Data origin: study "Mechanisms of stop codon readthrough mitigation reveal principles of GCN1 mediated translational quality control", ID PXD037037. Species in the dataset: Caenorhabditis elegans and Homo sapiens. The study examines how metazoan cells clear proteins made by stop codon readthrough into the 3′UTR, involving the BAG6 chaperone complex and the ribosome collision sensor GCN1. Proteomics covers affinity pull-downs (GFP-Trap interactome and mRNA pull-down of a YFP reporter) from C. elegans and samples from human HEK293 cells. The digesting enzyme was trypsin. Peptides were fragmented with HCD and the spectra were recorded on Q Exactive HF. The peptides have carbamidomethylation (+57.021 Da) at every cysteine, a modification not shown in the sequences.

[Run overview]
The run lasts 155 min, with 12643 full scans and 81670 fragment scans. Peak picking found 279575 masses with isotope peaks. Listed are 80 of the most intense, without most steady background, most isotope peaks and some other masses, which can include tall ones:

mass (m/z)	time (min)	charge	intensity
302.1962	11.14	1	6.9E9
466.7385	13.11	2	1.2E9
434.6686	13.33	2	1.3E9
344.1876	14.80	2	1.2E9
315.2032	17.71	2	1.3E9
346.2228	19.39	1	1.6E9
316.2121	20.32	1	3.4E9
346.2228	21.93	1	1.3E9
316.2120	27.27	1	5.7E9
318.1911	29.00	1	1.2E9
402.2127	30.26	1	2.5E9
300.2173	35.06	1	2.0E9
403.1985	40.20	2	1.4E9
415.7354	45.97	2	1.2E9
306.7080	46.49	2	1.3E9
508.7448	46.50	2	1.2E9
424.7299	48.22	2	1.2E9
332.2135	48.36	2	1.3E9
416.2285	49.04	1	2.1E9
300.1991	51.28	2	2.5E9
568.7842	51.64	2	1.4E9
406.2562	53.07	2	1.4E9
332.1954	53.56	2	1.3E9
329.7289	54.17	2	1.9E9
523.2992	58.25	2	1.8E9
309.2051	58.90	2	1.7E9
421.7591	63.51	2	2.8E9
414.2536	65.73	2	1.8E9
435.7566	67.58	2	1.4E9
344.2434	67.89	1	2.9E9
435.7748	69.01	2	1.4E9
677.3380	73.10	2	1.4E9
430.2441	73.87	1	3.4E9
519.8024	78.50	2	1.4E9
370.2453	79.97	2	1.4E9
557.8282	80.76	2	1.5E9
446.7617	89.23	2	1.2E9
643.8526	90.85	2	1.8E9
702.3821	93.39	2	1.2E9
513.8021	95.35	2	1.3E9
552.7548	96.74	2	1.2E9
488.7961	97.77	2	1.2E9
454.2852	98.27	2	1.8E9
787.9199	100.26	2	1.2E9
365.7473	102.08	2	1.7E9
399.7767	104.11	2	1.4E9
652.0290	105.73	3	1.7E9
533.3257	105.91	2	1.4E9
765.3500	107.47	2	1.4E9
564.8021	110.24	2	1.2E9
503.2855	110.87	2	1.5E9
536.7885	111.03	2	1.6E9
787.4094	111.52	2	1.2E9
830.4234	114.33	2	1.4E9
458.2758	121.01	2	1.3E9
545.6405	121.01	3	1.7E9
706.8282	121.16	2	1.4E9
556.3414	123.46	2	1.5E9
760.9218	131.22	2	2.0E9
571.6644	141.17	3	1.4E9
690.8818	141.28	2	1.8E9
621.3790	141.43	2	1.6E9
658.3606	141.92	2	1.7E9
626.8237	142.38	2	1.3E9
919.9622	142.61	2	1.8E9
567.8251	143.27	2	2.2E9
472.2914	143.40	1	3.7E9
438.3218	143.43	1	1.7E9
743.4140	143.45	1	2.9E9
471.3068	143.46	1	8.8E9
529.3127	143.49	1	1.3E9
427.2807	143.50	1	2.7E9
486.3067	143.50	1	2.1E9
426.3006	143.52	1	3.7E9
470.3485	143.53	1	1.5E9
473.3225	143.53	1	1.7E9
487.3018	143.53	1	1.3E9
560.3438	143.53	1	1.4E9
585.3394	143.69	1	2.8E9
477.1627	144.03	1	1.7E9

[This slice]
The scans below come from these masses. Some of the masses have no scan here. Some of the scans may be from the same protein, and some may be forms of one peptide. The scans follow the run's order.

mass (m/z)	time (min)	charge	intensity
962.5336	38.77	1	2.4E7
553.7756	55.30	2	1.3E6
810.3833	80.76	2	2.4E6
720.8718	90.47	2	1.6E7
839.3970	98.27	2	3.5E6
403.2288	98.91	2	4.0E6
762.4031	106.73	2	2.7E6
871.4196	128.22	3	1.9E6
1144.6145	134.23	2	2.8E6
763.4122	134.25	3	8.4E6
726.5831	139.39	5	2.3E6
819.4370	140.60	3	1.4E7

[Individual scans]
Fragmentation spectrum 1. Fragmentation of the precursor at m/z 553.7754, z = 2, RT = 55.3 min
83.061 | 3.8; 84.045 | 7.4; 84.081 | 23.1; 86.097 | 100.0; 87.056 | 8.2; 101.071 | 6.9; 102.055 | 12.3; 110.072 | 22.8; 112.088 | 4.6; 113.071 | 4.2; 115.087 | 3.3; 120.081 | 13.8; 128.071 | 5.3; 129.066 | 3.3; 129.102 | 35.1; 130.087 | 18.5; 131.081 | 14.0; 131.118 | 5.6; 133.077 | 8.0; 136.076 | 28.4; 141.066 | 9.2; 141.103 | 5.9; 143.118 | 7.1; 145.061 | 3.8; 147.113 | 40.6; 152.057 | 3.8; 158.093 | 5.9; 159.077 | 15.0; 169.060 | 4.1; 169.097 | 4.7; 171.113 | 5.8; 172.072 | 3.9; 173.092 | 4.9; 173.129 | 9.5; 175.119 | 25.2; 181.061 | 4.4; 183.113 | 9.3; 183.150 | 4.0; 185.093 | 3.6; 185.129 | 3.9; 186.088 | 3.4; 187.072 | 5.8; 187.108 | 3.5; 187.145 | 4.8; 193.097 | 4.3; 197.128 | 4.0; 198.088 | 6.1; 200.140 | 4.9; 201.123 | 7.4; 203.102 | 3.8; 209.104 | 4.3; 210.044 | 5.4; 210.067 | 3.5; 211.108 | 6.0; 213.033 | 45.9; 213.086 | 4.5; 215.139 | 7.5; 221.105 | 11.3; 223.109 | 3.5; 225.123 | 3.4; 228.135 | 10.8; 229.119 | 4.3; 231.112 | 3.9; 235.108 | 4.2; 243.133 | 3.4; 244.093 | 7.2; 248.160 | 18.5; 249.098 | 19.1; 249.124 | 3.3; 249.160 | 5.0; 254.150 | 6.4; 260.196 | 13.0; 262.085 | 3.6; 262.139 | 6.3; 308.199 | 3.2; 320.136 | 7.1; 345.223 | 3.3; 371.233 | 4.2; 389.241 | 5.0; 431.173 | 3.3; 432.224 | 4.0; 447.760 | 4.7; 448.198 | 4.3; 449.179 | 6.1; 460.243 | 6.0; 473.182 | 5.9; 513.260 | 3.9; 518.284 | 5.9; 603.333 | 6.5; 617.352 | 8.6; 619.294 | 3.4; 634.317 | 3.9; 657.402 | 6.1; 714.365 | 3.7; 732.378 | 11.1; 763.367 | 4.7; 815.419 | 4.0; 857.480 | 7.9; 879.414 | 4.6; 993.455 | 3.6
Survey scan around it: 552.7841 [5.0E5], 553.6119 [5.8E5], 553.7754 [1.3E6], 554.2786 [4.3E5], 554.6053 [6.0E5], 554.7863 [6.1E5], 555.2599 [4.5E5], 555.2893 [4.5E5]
Assignment: LNM(ox)DVEELK
Match probability: 0.99
Protein: DUF4476 domain-containing protein (CELE_R148.3, Q8ITY8)
Ion assignments: 86.097 = imm. L/I, 147.113 = y1, 129.102 = y1-H2O, 84.081 = imm. K-NH3, 130.087 = y1-NH3, 260.196 = y2, 102.055 = imm. E, 732.378 = y6, 228.135 = b2, 617.352 = y5, 87.056 = imm. N, 84.045 = imm. E-H2O, 211.108 = b2-NH3, 518.284 = y4, 389.241 = y3, 200.140 = a2, 879.414 = y7, 371.233 = y3-H2O, 815.419 = y7-CH4SO, 714.365 = y6-H2O, 993.455 = y8

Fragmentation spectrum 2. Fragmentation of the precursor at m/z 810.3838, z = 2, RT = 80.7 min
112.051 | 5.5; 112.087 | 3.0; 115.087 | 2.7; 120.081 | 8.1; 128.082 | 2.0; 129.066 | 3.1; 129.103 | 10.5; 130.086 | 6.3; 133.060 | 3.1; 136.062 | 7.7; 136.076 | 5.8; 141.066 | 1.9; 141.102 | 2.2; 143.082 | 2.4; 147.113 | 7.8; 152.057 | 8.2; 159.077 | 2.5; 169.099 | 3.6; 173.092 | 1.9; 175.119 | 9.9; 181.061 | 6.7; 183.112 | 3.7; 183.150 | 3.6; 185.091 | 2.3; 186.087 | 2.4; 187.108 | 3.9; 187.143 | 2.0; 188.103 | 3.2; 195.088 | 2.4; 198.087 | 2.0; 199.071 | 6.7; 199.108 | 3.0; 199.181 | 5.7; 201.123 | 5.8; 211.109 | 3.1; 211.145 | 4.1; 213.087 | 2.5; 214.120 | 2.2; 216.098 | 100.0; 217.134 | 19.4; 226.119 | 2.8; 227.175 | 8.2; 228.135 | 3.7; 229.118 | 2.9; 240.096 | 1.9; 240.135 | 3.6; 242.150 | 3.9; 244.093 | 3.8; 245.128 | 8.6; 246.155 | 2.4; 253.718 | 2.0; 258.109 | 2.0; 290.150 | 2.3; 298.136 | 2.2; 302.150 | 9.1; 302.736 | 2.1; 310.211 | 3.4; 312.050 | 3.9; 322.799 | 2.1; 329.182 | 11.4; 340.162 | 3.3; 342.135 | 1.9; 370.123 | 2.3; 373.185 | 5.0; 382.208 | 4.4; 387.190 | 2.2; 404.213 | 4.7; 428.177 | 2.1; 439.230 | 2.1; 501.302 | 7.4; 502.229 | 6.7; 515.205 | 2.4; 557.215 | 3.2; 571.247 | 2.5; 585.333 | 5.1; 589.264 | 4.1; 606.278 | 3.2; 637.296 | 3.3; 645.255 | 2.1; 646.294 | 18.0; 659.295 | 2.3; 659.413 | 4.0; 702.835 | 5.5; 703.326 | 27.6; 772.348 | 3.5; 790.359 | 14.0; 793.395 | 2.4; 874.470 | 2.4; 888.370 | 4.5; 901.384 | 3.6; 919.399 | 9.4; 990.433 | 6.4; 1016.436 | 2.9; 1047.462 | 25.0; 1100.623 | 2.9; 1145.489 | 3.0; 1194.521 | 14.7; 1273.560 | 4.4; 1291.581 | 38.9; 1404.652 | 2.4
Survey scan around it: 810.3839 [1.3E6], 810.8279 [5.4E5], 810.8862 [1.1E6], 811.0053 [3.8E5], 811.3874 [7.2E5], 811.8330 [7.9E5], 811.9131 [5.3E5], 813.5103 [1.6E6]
Assignment: SQLPFGAESPSDQEK
Match probability: 0.99
Protein: DUF4476 domain-containing protein (CELE_R148.3, Q8ITY8)
Ion assignments: 216.098 = b2, 1291.581 = y12, 703.326 = y6, 1047.462 = y10, 217.134 = int. PF-CO, 646.294 = y12++, 1194.521 = y11, 790.359 = y7, 329.182 = b3, 129.103 = y1-H2O, 919.399 = y8, 302.150 = int. PFG, 245.128 = int. PF, 120.081 = imm. F, 147.113 = y1, 199.071 = b2-NH3, 502.229 = int. PFGAE, 990.433 = y9, 130.086 = y1-NH3, 702.835 = y13++, 373.185 = int. PFGA, 404.213 = y3, 1273.560 = y12-H2O, 589.264 = int. PFGAES, 211.145 = int. LP, 242.150 = int. QL, 244.093 = int. DQ, 183.150 = int. LP-CO, 901.384 = y8-H2O, 772.348 = y7-H2O, 637.296 = y12-H2O++, 606.278 = y5, 188.103 = a2, 129.066 = int. GA, 1404.652 = y13, 185.091 = int. SP, 387.190 = y3-NH3, 428.177 = int. PSDQ, 198.087 = b2-H2O, 258.109 = int. QE, 240.096 = int. QE-H2O

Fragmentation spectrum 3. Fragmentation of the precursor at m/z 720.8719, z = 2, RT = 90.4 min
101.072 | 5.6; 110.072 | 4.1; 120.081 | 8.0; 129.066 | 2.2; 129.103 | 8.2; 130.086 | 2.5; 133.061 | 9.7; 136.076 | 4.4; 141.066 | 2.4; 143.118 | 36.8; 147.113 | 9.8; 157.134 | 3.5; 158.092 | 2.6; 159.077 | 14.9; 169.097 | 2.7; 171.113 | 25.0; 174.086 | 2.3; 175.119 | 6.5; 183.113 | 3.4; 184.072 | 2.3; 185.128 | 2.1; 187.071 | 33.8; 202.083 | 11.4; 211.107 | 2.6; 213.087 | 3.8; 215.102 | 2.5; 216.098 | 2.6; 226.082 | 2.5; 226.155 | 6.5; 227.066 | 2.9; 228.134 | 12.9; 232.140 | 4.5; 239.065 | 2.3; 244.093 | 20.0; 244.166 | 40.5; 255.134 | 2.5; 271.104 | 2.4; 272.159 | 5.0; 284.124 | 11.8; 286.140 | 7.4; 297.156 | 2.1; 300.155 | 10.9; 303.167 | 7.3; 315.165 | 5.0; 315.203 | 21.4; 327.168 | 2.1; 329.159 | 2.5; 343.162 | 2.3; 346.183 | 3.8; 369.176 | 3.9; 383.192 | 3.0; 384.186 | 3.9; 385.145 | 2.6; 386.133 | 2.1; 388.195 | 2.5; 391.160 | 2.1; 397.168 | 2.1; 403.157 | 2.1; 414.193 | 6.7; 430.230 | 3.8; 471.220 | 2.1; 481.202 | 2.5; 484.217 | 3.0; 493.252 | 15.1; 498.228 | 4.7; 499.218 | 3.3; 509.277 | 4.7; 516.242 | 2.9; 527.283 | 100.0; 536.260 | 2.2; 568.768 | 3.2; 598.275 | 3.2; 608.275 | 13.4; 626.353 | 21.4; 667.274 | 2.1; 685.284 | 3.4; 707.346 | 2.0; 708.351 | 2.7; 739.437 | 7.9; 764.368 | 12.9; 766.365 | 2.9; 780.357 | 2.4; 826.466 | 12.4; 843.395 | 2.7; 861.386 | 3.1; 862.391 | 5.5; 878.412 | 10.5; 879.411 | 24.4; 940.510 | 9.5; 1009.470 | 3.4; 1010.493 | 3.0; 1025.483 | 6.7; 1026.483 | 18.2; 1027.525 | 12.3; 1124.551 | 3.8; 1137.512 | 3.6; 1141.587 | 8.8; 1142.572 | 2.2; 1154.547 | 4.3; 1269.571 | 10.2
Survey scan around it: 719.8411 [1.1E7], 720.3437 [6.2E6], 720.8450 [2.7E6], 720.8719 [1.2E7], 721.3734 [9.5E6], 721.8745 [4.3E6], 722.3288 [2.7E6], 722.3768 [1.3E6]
Assignment: DALNSNSIVPDAPK
Match probability: 0.99
Protein: DUF4476 domain-containing protein (CELE_R148.3, Q8ITY8)
Ion assignments: 527.283 = y5, 244.166 = y2, 187.071 = b2, 626.353 = y6, 315.203 = y3, 159.077 = a2, 228.134 = int. LN, 826.466 = y8, 284.124 = int. PDA, 202.083 = int. NS, 300.155 = b3, 147.113 = y1, 940.510 = y9, 1141.587 = y11, 129.103 = y1-H2O, 739.437 = y7, 226.155 = y2-H2O, 315.165 = int. LNS, 272.159 = a3, 509.277 = y5-H2O, 430.230 = y4, 213.087 = int. PD, 1124.551 = y11-NH3, 157.134 = int. AL-CO, 685.284 = b7-NH3, 383.192 = int. VPDA, 169.097 = int. AP, 130.086 = y1-NH3, 174.086 = int. NS-CO, 184.072 = int. NS-H2O, 185.128 = int. AL, 403.157 = int. NSNS, 297.156 = int. LNS-H2O, 397.168 = b4-NH3
Likely co-fragmented peptide: AVDQFNGVDFNGR, charge 2, m/z 719.84; its peaks: 171.113 = b2, 175.119 = y1, 232.140 = y2, 286.140 = b3, 346.183 = y3, 493.252 = y4, 608.275 = y5, 707.346 = y6, 764.368 = y7, 878.412 = y8, 1025.483 = y9

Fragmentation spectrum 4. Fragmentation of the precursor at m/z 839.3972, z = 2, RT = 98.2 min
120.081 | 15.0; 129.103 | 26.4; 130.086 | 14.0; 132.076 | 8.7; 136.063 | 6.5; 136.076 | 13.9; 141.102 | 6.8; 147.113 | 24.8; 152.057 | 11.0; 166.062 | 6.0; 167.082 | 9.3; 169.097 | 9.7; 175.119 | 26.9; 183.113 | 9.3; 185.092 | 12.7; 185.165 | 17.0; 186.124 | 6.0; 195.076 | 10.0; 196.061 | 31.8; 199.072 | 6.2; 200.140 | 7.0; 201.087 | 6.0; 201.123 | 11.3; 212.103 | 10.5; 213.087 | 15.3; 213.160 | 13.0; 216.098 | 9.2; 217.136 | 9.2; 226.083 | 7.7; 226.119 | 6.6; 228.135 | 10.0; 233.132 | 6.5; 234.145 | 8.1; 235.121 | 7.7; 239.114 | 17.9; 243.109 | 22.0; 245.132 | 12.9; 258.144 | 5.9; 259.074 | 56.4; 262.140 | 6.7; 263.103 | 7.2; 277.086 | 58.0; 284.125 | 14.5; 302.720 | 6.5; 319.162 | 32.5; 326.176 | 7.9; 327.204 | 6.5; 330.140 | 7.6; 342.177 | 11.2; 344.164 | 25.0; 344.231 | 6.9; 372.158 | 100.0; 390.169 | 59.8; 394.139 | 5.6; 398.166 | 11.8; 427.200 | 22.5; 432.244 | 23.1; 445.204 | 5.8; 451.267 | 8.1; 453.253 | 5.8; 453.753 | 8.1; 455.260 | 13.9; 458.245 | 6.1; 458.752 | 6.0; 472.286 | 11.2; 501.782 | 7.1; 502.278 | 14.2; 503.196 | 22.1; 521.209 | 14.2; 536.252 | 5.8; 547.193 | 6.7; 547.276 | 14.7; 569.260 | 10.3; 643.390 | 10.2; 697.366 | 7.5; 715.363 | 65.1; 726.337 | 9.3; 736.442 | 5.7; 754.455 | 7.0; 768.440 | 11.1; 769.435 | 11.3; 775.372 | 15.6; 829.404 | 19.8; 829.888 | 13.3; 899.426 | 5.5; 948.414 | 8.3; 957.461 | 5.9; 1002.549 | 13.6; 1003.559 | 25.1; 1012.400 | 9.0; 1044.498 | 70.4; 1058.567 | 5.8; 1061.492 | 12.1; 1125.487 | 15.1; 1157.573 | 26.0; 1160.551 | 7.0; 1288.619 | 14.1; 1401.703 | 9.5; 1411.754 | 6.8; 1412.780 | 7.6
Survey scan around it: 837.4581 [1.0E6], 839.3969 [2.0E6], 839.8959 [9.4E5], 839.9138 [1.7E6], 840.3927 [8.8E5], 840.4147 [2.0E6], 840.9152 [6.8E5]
Assignment: EM(ox)LMISQNPADIGDK
Match probability: 0.99
Protein: DUF4476 domain-containing protein (CELE_R148.3, Q8ITY8)
Ion assignments: 372.158 = b3-H2O, 1044.498 = y10, 715.363 = y7, 390.169 = b3, 277.086 = b2, 259.074 = b2-H2O, 319.162 = y3, 129.103 = y1-H2O, 1157.573 = y11, 147.113 = y1, 432.244 = y4, 503.196 = b4-H2O, 243.109 = int. QN, 829.404 = y8, 213.087 = b2-CH4SO, 547.276 = y5, 284.125 = int. PAD, 521.209 = b4, 1288.619 = y12, 130.086 = y1-NH3, 245.132 = int. LM, 398.166 = int. NPAD, 201.123 = int. IS, 212.103 = int. NP, 569.260 = int. PADIGD, 169.097 = int. PA, 1401.703 = y13, 183.113 = int. IS-H2O, 216.098 = int. SQ, 217.136 = int. LM-CO, 330.140 = int. SQN, 141.102 = int. PA-CO, 262.140 = y2, 957.461 = y9, 899.426 = b8-CH4SO
Likely co-fragmented peptide: VINQVLTEMDGM(ox)NAK, charge 2, m/z 839.92; its peaks: 213.160 = b2, 327.204 = b3, 455.260 = b4, 536.252 = y5, 1012.400 = y9, 1125.487 = y10

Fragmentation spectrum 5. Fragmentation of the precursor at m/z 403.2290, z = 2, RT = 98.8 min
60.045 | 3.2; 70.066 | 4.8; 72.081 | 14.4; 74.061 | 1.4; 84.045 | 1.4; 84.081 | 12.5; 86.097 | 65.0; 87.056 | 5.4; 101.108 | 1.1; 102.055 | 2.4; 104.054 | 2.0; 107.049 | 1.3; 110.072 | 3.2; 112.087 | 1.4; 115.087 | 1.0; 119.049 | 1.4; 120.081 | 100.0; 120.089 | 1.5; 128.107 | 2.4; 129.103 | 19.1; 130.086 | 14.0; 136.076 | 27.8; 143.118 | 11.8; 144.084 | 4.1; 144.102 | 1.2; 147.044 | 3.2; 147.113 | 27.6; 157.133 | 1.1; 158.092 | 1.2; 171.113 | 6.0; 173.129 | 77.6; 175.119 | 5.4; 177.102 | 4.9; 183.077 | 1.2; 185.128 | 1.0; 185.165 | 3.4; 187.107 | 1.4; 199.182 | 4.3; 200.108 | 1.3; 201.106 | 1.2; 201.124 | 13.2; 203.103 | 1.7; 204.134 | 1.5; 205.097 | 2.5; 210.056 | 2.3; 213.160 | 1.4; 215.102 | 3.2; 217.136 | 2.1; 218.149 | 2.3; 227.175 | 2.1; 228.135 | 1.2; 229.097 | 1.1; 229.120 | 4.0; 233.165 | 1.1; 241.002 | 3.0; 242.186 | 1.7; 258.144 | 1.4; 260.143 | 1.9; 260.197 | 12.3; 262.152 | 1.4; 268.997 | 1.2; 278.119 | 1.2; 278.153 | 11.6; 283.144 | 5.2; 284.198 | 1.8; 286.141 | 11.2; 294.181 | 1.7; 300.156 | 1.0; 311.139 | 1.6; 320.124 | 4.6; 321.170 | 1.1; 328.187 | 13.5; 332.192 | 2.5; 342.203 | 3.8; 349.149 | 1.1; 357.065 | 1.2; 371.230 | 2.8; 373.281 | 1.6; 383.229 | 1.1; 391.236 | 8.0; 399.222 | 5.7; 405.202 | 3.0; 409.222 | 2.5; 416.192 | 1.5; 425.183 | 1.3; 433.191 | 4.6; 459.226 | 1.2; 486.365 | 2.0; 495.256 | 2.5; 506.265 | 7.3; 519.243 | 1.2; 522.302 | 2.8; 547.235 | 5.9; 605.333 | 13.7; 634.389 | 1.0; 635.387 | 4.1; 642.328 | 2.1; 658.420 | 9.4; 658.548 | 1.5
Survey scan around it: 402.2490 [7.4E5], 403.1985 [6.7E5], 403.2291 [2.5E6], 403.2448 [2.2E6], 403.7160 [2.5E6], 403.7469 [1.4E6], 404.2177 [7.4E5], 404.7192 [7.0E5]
Assignment: SLVDLMK
Match probability: 0.95
Protein: Nuclear pore protein (npp-13, Q9BKT9)
Ion assignments: 173.129 = a2, 86.097 = imm. L/I, 147.113 = y1, 129.103 = y1-H2O, 72.081 = imm. V, 130.086 = y1-NH3, 605.333 = y5, 328.187 = int. LVD, 201.124 = b2, 84.081 = imm. K-NH3, 278.153 = y2, 391.236 = y3, 506.265 = y4, 60.045 = a1, 104.054 = imm. M, 260.143 = y2-H2O, 459.226 = int. VDLM, 101.108 = imm. K

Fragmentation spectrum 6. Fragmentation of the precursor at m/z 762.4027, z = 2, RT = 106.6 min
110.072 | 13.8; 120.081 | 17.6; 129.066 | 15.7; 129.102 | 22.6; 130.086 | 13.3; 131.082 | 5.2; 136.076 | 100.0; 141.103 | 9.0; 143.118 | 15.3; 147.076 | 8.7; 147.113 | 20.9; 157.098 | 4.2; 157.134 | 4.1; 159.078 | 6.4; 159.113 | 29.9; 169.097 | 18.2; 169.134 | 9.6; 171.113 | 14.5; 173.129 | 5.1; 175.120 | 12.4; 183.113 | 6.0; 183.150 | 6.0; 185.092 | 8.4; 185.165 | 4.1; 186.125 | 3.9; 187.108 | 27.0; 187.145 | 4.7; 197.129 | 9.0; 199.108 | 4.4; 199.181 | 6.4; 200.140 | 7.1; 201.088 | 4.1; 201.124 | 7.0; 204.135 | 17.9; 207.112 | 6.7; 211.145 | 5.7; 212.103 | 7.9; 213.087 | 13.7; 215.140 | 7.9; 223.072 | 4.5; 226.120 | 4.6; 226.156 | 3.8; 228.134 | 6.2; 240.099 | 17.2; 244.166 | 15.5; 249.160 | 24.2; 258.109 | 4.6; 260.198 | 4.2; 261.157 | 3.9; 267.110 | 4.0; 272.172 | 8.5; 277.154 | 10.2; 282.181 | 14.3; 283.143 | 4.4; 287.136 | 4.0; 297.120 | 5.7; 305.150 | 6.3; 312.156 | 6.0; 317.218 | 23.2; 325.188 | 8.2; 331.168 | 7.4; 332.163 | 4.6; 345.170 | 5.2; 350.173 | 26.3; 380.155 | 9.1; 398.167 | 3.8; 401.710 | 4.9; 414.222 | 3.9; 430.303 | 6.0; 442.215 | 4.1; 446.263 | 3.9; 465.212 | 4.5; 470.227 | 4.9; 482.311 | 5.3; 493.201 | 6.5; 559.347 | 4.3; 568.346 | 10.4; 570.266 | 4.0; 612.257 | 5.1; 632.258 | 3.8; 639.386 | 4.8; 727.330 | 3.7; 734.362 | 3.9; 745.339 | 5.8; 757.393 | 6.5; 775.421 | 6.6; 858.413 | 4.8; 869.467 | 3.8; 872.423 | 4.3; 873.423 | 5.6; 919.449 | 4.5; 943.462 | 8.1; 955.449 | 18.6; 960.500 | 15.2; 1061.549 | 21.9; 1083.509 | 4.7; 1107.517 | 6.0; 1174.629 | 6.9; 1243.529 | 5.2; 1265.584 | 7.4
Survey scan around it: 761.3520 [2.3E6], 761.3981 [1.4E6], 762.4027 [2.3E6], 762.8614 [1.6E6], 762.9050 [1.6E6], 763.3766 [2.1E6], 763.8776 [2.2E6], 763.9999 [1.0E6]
Assignment: SVYLTGQTDEILGK
Match probability: 0.99
Protein: Nuclear pore protein (npp-13, Q9BKT9)
Ion assignments: 136.076 = imm. Y, 159.113 = a2, 187.108 = b2, 350.173 = b3, 317.218 = y3, 129.102 = y1-H2O, 1061.549 = y10, 147.113 = y1, 169.097 = b2-H2O, 204.135 = y2, 960.500 = y9, 130.086 = y1-NH3, 1174.629 = y11, 775.421 = y7, 430.303 = y4, 332.163 = b3-H2O, 559.347 = y5, 287.136 = int. TGQ, 186.125 = y2-H2O

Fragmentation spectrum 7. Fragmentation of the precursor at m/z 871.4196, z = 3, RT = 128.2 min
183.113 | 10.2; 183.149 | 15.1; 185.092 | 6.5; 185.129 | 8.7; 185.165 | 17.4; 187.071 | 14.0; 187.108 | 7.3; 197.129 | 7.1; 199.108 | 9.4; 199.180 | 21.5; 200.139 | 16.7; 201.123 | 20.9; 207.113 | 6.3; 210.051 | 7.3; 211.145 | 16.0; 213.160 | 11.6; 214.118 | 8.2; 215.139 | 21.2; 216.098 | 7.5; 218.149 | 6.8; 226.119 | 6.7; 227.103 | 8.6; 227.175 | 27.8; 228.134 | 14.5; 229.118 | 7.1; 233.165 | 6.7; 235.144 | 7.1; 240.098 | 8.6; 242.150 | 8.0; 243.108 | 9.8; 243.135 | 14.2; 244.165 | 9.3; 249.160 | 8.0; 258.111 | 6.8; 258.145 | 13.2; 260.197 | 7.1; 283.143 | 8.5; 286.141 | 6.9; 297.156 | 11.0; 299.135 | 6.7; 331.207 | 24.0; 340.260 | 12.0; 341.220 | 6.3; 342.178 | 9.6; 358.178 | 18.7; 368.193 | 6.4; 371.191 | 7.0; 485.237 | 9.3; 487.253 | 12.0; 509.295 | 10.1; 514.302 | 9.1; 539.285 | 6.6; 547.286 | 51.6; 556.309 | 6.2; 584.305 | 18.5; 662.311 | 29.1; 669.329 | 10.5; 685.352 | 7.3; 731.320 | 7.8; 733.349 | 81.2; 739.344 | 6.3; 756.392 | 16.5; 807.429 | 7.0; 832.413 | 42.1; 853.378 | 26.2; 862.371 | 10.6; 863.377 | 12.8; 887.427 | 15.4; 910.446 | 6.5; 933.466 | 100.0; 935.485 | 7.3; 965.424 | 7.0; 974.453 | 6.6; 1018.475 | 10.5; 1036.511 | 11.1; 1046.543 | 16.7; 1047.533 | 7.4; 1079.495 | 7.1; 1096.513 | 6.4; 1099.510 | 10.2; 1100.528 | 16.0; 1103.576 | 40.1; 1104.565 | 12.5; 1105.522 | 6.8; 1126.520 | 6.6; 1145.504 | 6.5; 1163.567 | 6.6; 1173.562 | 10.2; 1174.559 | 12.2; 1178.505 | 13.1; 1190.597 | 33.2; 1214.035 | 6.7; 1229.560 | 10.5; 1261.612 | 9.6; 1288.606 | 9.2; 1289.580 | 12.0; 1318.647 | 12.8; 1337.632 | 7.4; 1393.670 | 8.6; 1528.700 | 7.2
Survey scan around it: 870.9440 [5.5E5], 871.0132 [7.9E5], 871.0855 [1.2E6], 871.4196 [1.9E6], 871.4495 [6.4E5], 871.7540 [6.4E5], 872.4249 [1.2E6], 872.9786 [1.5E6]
Assignment: LEQNVTAMMSSTGASGITVADSEGVR selected as M+1
Match probability: 0.99
Protein: Late endosomal/lysosomal adaptor and MAPK and MTOR activator 5 (lmtr-5, O17268)
Ion assignments: 933.466 = y9, 733.349 = y7, 547.286 = y5, 832.413 = y8, 1103.576 = y11, 1190.597 = y12, 662.311 = y6, 331.207 = y3, 215.139 = a2, 201.123 = int. VT, 358.178 = y7-H2O++, 584.305 = b5, 1046.543 = y10, 756.392 = b7, 887.427 = b8, 243.135 = b2, 187.071 = int. AD, 258.145 = int. SGI, 1318.647 = y14, 1174.559 = y12-NH3 M+1, 1018.475 = b9, 183.113 = int. VT-H2O, 1173.562 = y12-NH3, 243.108 = int. QN, 342.178 = int. QNV, 485.237 = b4, 240.098 = int. EQ-H2O, 214.118 = int. NV, 216.098 = int. GAS, 685.352 = b6, 371.191 = b3, 286.141 = int. VAD, 258.111 = int. EQ, 556.309 = a5

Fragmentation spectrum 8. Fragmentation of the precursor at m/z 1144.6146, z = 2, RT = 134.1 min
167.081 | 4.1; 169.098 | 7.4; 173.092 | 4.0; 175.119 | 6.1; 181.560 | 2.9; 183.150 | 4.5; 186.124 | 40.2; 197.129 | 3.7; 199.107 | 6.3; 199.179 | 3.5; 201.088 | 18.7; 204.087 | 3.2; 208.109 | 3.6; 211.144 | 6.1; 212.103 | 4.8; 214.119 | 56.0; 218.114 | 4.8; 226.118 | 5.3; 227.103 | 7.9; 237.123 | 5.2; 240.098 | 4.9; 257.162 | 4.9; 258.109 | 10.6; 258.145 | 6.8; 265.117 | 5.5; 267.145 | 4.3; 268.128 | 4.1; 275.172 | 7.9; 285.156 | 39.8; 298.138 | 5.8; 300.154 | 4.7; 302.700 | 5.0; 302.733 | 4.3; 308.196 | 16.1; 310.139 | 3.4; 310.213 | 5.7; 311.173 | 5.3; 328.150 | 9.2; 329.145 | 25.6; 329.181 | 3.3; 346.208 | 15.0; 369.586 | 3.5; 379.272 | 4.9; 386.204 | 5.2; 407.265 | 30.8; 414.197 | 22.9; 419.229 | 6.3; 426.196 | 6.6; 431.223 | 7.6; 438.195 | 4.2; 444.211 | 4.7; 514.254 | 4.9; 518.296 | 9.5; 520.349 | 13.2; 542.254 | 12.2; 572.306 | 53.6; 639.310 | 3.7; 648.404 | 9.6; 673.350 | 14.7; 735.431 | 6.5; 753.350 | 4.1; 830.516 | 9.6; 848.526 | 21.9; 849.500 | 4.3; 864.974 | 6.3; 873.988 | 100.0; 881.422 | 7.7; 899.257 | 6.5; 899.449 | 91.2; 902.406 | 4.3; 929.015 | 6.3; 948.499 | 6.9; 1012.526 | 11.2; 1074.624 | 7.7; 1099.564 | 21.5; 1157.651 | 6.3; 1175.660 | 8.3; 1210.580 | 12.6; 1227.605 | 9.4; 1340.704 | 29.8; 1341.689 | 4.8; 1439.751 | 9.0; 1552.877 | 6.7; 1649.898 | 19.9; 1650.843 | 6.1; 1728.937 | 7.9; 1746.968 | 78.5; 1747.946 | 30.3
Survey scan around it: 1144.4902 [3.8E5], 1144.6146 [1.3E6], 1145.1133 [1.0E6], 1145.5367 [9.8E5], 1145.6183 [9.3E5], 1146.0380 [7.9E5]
Assignment: NVAEQPPLVLQSLPETPEAQK
Match probability: 0.99
Protein: DUF4476 domain-containing protein (CELE_R148.3, Q8ITY8)
Ion assignments: 873.988 = y16++, 899.449 = y8, 1746.968 = y16, 214.119 = b2, 572.306 = y5, 186.124 = a2, 285.156 = b3, 407.265 = int. PPLV, 1340.704 = y12, 329.145 = int. AEQ, 414.197 = b4, 1099.564 = y10, 1649.898 = y15, 201.088 = int. AE, 308.196 = int. PPL, 346.208 = y3, 673.350 = y6, 520.349 = int. PPLVL, 1210.580 = y11-NH3, 542.254 = b5, 1012.526 = y9, 258.109 = int. EQ, 648.404 = int. PPLVLQ, 1227.605 = y11, 328.150 = int. PET, 1728.937 = y16-H2O, 227.103 = int. PE, 275.172 = y2, 258.145 = y2-NH3, 1552.877 = y14, 426.196 = int. AEQP, 199.107 = int. TP, 864.974 = y16-H2O++, 929.015 = y17-H2O++, 211.144 = int. PL, 298.138 = int. PEA, 310.213 = int. PLV, 226.118 = int. QP, 386.204 = a4, 257.162 = a3, 240.098 = int. EQ-H2O, 300.154 = int. VAE, 183.150 = int. PL-CO, 267.145 = b3-H2O, 268.128 = b3-NH3, 173.092 = int. AE-CO, 639.310 = b6, 310.139 = int. PET-H2O, 329.181 = y3-NH3

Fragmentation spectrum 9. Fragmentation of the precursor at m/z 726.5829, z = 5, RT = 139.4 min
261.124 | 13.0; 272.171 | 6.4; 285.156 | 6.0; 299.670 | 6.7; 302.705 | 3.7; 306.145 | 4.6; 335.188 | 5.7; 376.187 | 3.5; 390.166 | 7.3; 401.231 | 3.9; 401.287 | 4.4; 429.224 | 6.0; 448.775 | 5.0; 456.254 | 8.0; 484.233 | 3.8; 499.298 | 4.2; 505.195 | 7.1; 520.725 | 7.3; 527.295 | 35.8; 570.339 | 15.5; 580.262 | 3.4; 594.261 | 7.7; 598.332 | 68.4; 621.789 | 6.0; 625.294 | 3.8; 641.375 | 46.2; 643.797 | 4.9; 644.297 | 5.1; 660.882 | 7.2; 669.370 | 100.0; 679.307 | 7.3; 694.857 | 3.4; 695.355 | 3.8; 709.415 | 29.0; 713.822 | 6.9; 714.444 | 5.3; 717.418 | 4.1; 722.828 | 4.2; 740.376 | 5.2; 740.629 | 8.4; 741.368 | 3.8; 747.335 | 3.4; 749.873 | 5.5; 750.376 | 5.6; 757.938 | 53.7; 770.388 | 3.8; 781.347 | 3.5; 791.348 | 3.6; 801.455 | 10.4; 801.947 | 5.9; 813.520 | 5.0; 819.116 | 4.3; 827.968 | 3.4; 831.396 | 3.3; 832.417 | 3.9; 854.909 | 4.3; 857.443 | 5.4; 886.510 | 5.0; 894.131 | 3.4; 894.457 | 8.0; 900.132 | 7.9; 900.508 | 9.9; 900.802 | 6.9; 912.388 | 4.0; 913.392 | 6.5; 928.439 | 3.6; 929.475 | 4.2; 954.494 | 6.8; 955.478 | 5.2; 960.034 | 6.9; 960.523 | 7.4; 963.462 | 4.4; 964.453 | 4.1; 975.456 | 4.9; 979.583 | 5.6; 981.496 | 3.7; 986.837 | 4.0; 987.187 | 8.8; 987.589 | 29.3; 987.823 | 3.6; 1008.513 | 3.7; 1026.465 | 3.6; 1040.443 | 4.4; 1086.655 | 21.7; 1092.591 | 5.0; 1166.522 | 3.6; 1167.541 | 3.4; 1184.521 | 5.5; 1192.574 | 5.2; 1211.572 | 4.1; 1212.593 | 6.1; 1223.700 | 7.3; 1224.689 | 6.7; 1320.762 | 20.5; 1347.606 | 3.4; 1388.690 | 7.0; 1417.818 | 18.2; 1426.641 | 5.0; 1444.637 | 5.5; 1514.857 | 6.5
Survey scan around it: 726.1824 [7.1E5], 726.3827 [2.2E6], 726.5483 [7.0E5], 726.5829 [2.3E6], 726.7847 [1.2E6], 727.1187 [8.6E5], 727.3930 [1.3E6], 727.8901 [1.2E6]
Assignment: REAVAAAPYEDAQAHQFVASPPPHVSSGLIELIR selected as M+2
Match probability: 0.99
Protein: DUF4476 domain-containing protein (CELE_R148.3, Q8ITY8)
Ion assignments: 669.370 = b7, 598.332 = b6, 757.938 = y14++, 641.375 = a7, 527.295 = b5, 987.589 = y9, 709.415 = y13++, 1086.655 = y10, 1320.762 = y12, 1417.818 = y13, 570.339 = a6, 261.124 = int. PY, 801.455 = y15++, 456.254 = b4, 900.132 = y25+++, 1223.700 = y11, 390.166 = int. PYE, 660.882 = y12++, 505.195 = int. PYED, 713.822 = b14-NH3++, 960.034 = y18++, 954.494 = y26+++, 299.670 = b6++, 1514.857 = y14, 429.224 = int. PPPH, 335.188 = b7++, 886.510 = y17++, 1426.641 = b14-NH3, 813.520 = y7, 1092.591 = y20++, 401.287 = y3, 854.909 = b16++, 929.475 = b9, 499.298 = a5, 986.837 = y27+++, 484.233 = int. AHQF, 928.439 = b17++, 827.968 = y16-H2O++

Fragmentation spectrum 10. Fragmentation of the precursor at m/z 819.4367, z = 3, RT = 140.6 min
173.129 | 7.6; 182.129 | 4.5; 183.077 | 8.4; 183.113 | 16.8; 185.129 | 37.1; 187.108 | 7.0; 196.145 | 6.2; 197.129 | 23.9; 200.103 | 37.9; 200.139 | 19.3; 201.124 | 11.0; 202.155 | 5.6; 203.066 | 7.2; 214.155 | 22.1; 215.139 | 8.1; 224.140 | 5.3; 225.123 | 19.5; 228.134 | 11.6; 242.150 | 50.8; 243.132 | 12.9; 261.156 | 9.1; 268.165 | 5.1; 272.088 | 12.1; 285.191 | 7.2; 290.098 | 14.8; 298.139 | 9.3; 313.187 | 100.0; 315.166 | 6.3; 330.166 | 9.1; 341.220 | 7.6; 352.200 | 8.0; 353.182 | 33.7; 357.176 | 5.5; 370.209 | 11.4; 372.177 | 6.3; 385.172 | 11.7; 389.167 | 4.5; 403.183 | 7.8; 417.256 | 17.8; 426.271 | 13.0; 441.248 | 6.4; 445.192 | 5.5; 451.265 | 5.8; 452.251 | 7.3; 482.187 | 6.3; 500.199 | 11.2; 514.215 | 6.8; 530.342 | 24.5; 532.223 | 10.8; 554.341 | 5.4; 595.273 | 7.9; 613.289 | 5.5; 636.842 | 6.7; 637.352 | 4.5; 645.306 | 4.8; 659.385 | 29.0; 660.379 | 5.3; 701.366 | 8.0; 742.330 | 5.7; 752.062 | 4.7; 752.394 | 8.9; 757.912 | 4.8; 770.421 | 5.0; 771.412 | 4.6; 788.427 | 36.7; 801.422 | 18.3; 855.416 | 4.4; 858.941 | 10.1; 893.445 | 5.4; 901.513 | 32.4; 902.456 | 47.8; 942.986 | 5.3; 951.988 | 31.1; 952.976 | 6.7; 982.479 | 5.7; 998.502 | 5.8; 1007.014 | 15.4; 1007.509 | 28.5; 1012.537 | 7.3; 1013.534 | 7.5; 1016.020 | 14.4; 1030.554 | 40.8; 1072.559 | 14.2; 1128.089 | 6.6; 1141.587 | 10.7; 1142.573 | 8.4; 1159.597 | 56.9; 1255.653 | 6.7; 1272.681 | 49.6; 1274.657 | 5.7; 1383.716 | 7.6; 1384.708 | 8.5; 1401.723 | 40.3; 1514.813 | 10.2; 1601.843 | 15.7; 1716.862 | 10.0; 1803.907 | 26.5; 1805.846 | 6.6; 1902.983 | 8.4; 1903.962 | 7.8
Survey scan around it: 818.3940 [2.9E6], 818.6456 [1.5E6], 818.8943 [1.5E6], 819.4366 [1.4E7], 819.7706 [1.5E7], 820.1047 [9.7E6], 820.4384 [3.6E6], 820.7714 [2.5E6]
Assignment: IAQLQVSDSLELEELEELRNK
Match probability: 0.99
Protein: DUF4476 domain-containing protein (CELE_R148.3, Q8ITY8)
Ion assignments: 313.187 = b3, 1159.597 = y9, 242.150 = int. QL, 1272.681 = y10, 902.456 = y15++, 1030.554 = y8, 1401.723 = y11, 200.103 = int. AQ, 185.129 = b2, 788.427 = y6, 901.513 = y7, 951.988 = y16++, 659.385 = y5, 1007.509 = y17-NH3++, 1803.907 = y15, 530.342 = y4, 214.155 = int. QL-CO, 200.139 = int. QV-CO, 801.422 = y13++, 417.256 = y3, 183.113 = int. SL-H2O, 1601.843 = y13, 1007.014 = y17-H2O++, 290.098 = int. SDS, 1016.020 = y17++, 1072.559 = y18++, 426.271 = b4, 272.088 = int. SDS-H2O, 228.134 = int. QV, 370.209 = int. QLQ, 201.124 = int. SL, 1141.587 = y9-H2O, 1514.813 = y12, 858.941 = y14++, 1716.862 = y14, 330.166 = int. SLE, 261.156 = y2, 1384.708 = y11-NH3, 1902.983 = y16, 1142.573 = y9-NH3, 701.366 = y11++, 403.183 = int. SDSL, 341.220 = int. LQV, 173.129 = int. SL-CO, 1383.716 = y11-H2O, 1013.534 = y8-NH3, 1012.537 = y8-H2O, 285.191 = a3, 203.066 = int. SD, 187.108 = int. VS, 1255.653 = y10-NH3, 636.842 = y10++, 441.248 = int. AQLQ, 372.177 = int. ELE, 315.166 = int. QVS, 445.192 = int. DSLE, 893.445 = y15-H2O++, 942.986 = y16-H2O++, 770.421 = y6-H2O, 757.912 = y12++, 389.167 = int. VSDS

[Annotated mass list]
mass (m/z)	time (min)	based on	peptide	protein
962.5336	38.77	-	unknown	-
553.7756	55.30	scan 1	LNM(ox)DVEELK	DUF4476 domain-containing protein (Q8ITY8)
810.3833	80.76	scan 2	SQLPFGAESPSDQEK	DUF4476 domain-containing protein (Q8ITY8)
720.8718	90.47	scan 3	DALNSNSIVPDAPK	DUF4476 domain-containing protein (Q8ITY8)
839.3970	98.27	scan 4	EM(ox)LMISQNPADIGDK	DUF4476 domain-containing protein (Q8ITY8)
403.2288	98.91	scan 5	SLVDLMK	npp-13
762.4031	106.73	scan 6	SVYLTGQTDEILGK	npp-13
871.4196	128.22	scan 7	LEQNVTAMMSSTGASGITVADSEGVR selected as M+1	lmtr-5
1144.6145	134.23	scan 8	NVAEQPPLVLQSLPETPEAQK	DUF4476 domain-containing protein (Q8ITY8)
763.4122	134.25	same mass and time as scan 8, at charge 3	NVAEQPPLVLQSLPETPEAQK	DUF4476 domain-containing protein (Q8ITY8)
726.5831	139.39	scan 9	REAVAAAPYEDAQAHQFVASPPPHVSSGLIELIR selected as M+2	DUF4476 domain-containing protein (Q8ITY8)
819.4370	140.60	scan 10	IAQLQVSDSLELEELEELRNK	DUF4476 domain-containing protein (Q8ITY8)

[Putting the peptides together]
- Scans 1, 2, 3, 4, 8, 9 and 10: 7 peptides of DUF4476 domain-containing protein (CELE_R148.3, Q8ITY8). These scans cover residues 120-134, 248-268, 332-345, 464-497, 708-728, 941-949 and 1005-1019 of its 1130 residues.
- Scans 5 and 6: 2 peptides of Nuclear pore protein (npp-13, Q9BKT9). These scans cover residues 189-195 and 545-558 of its 787 residues.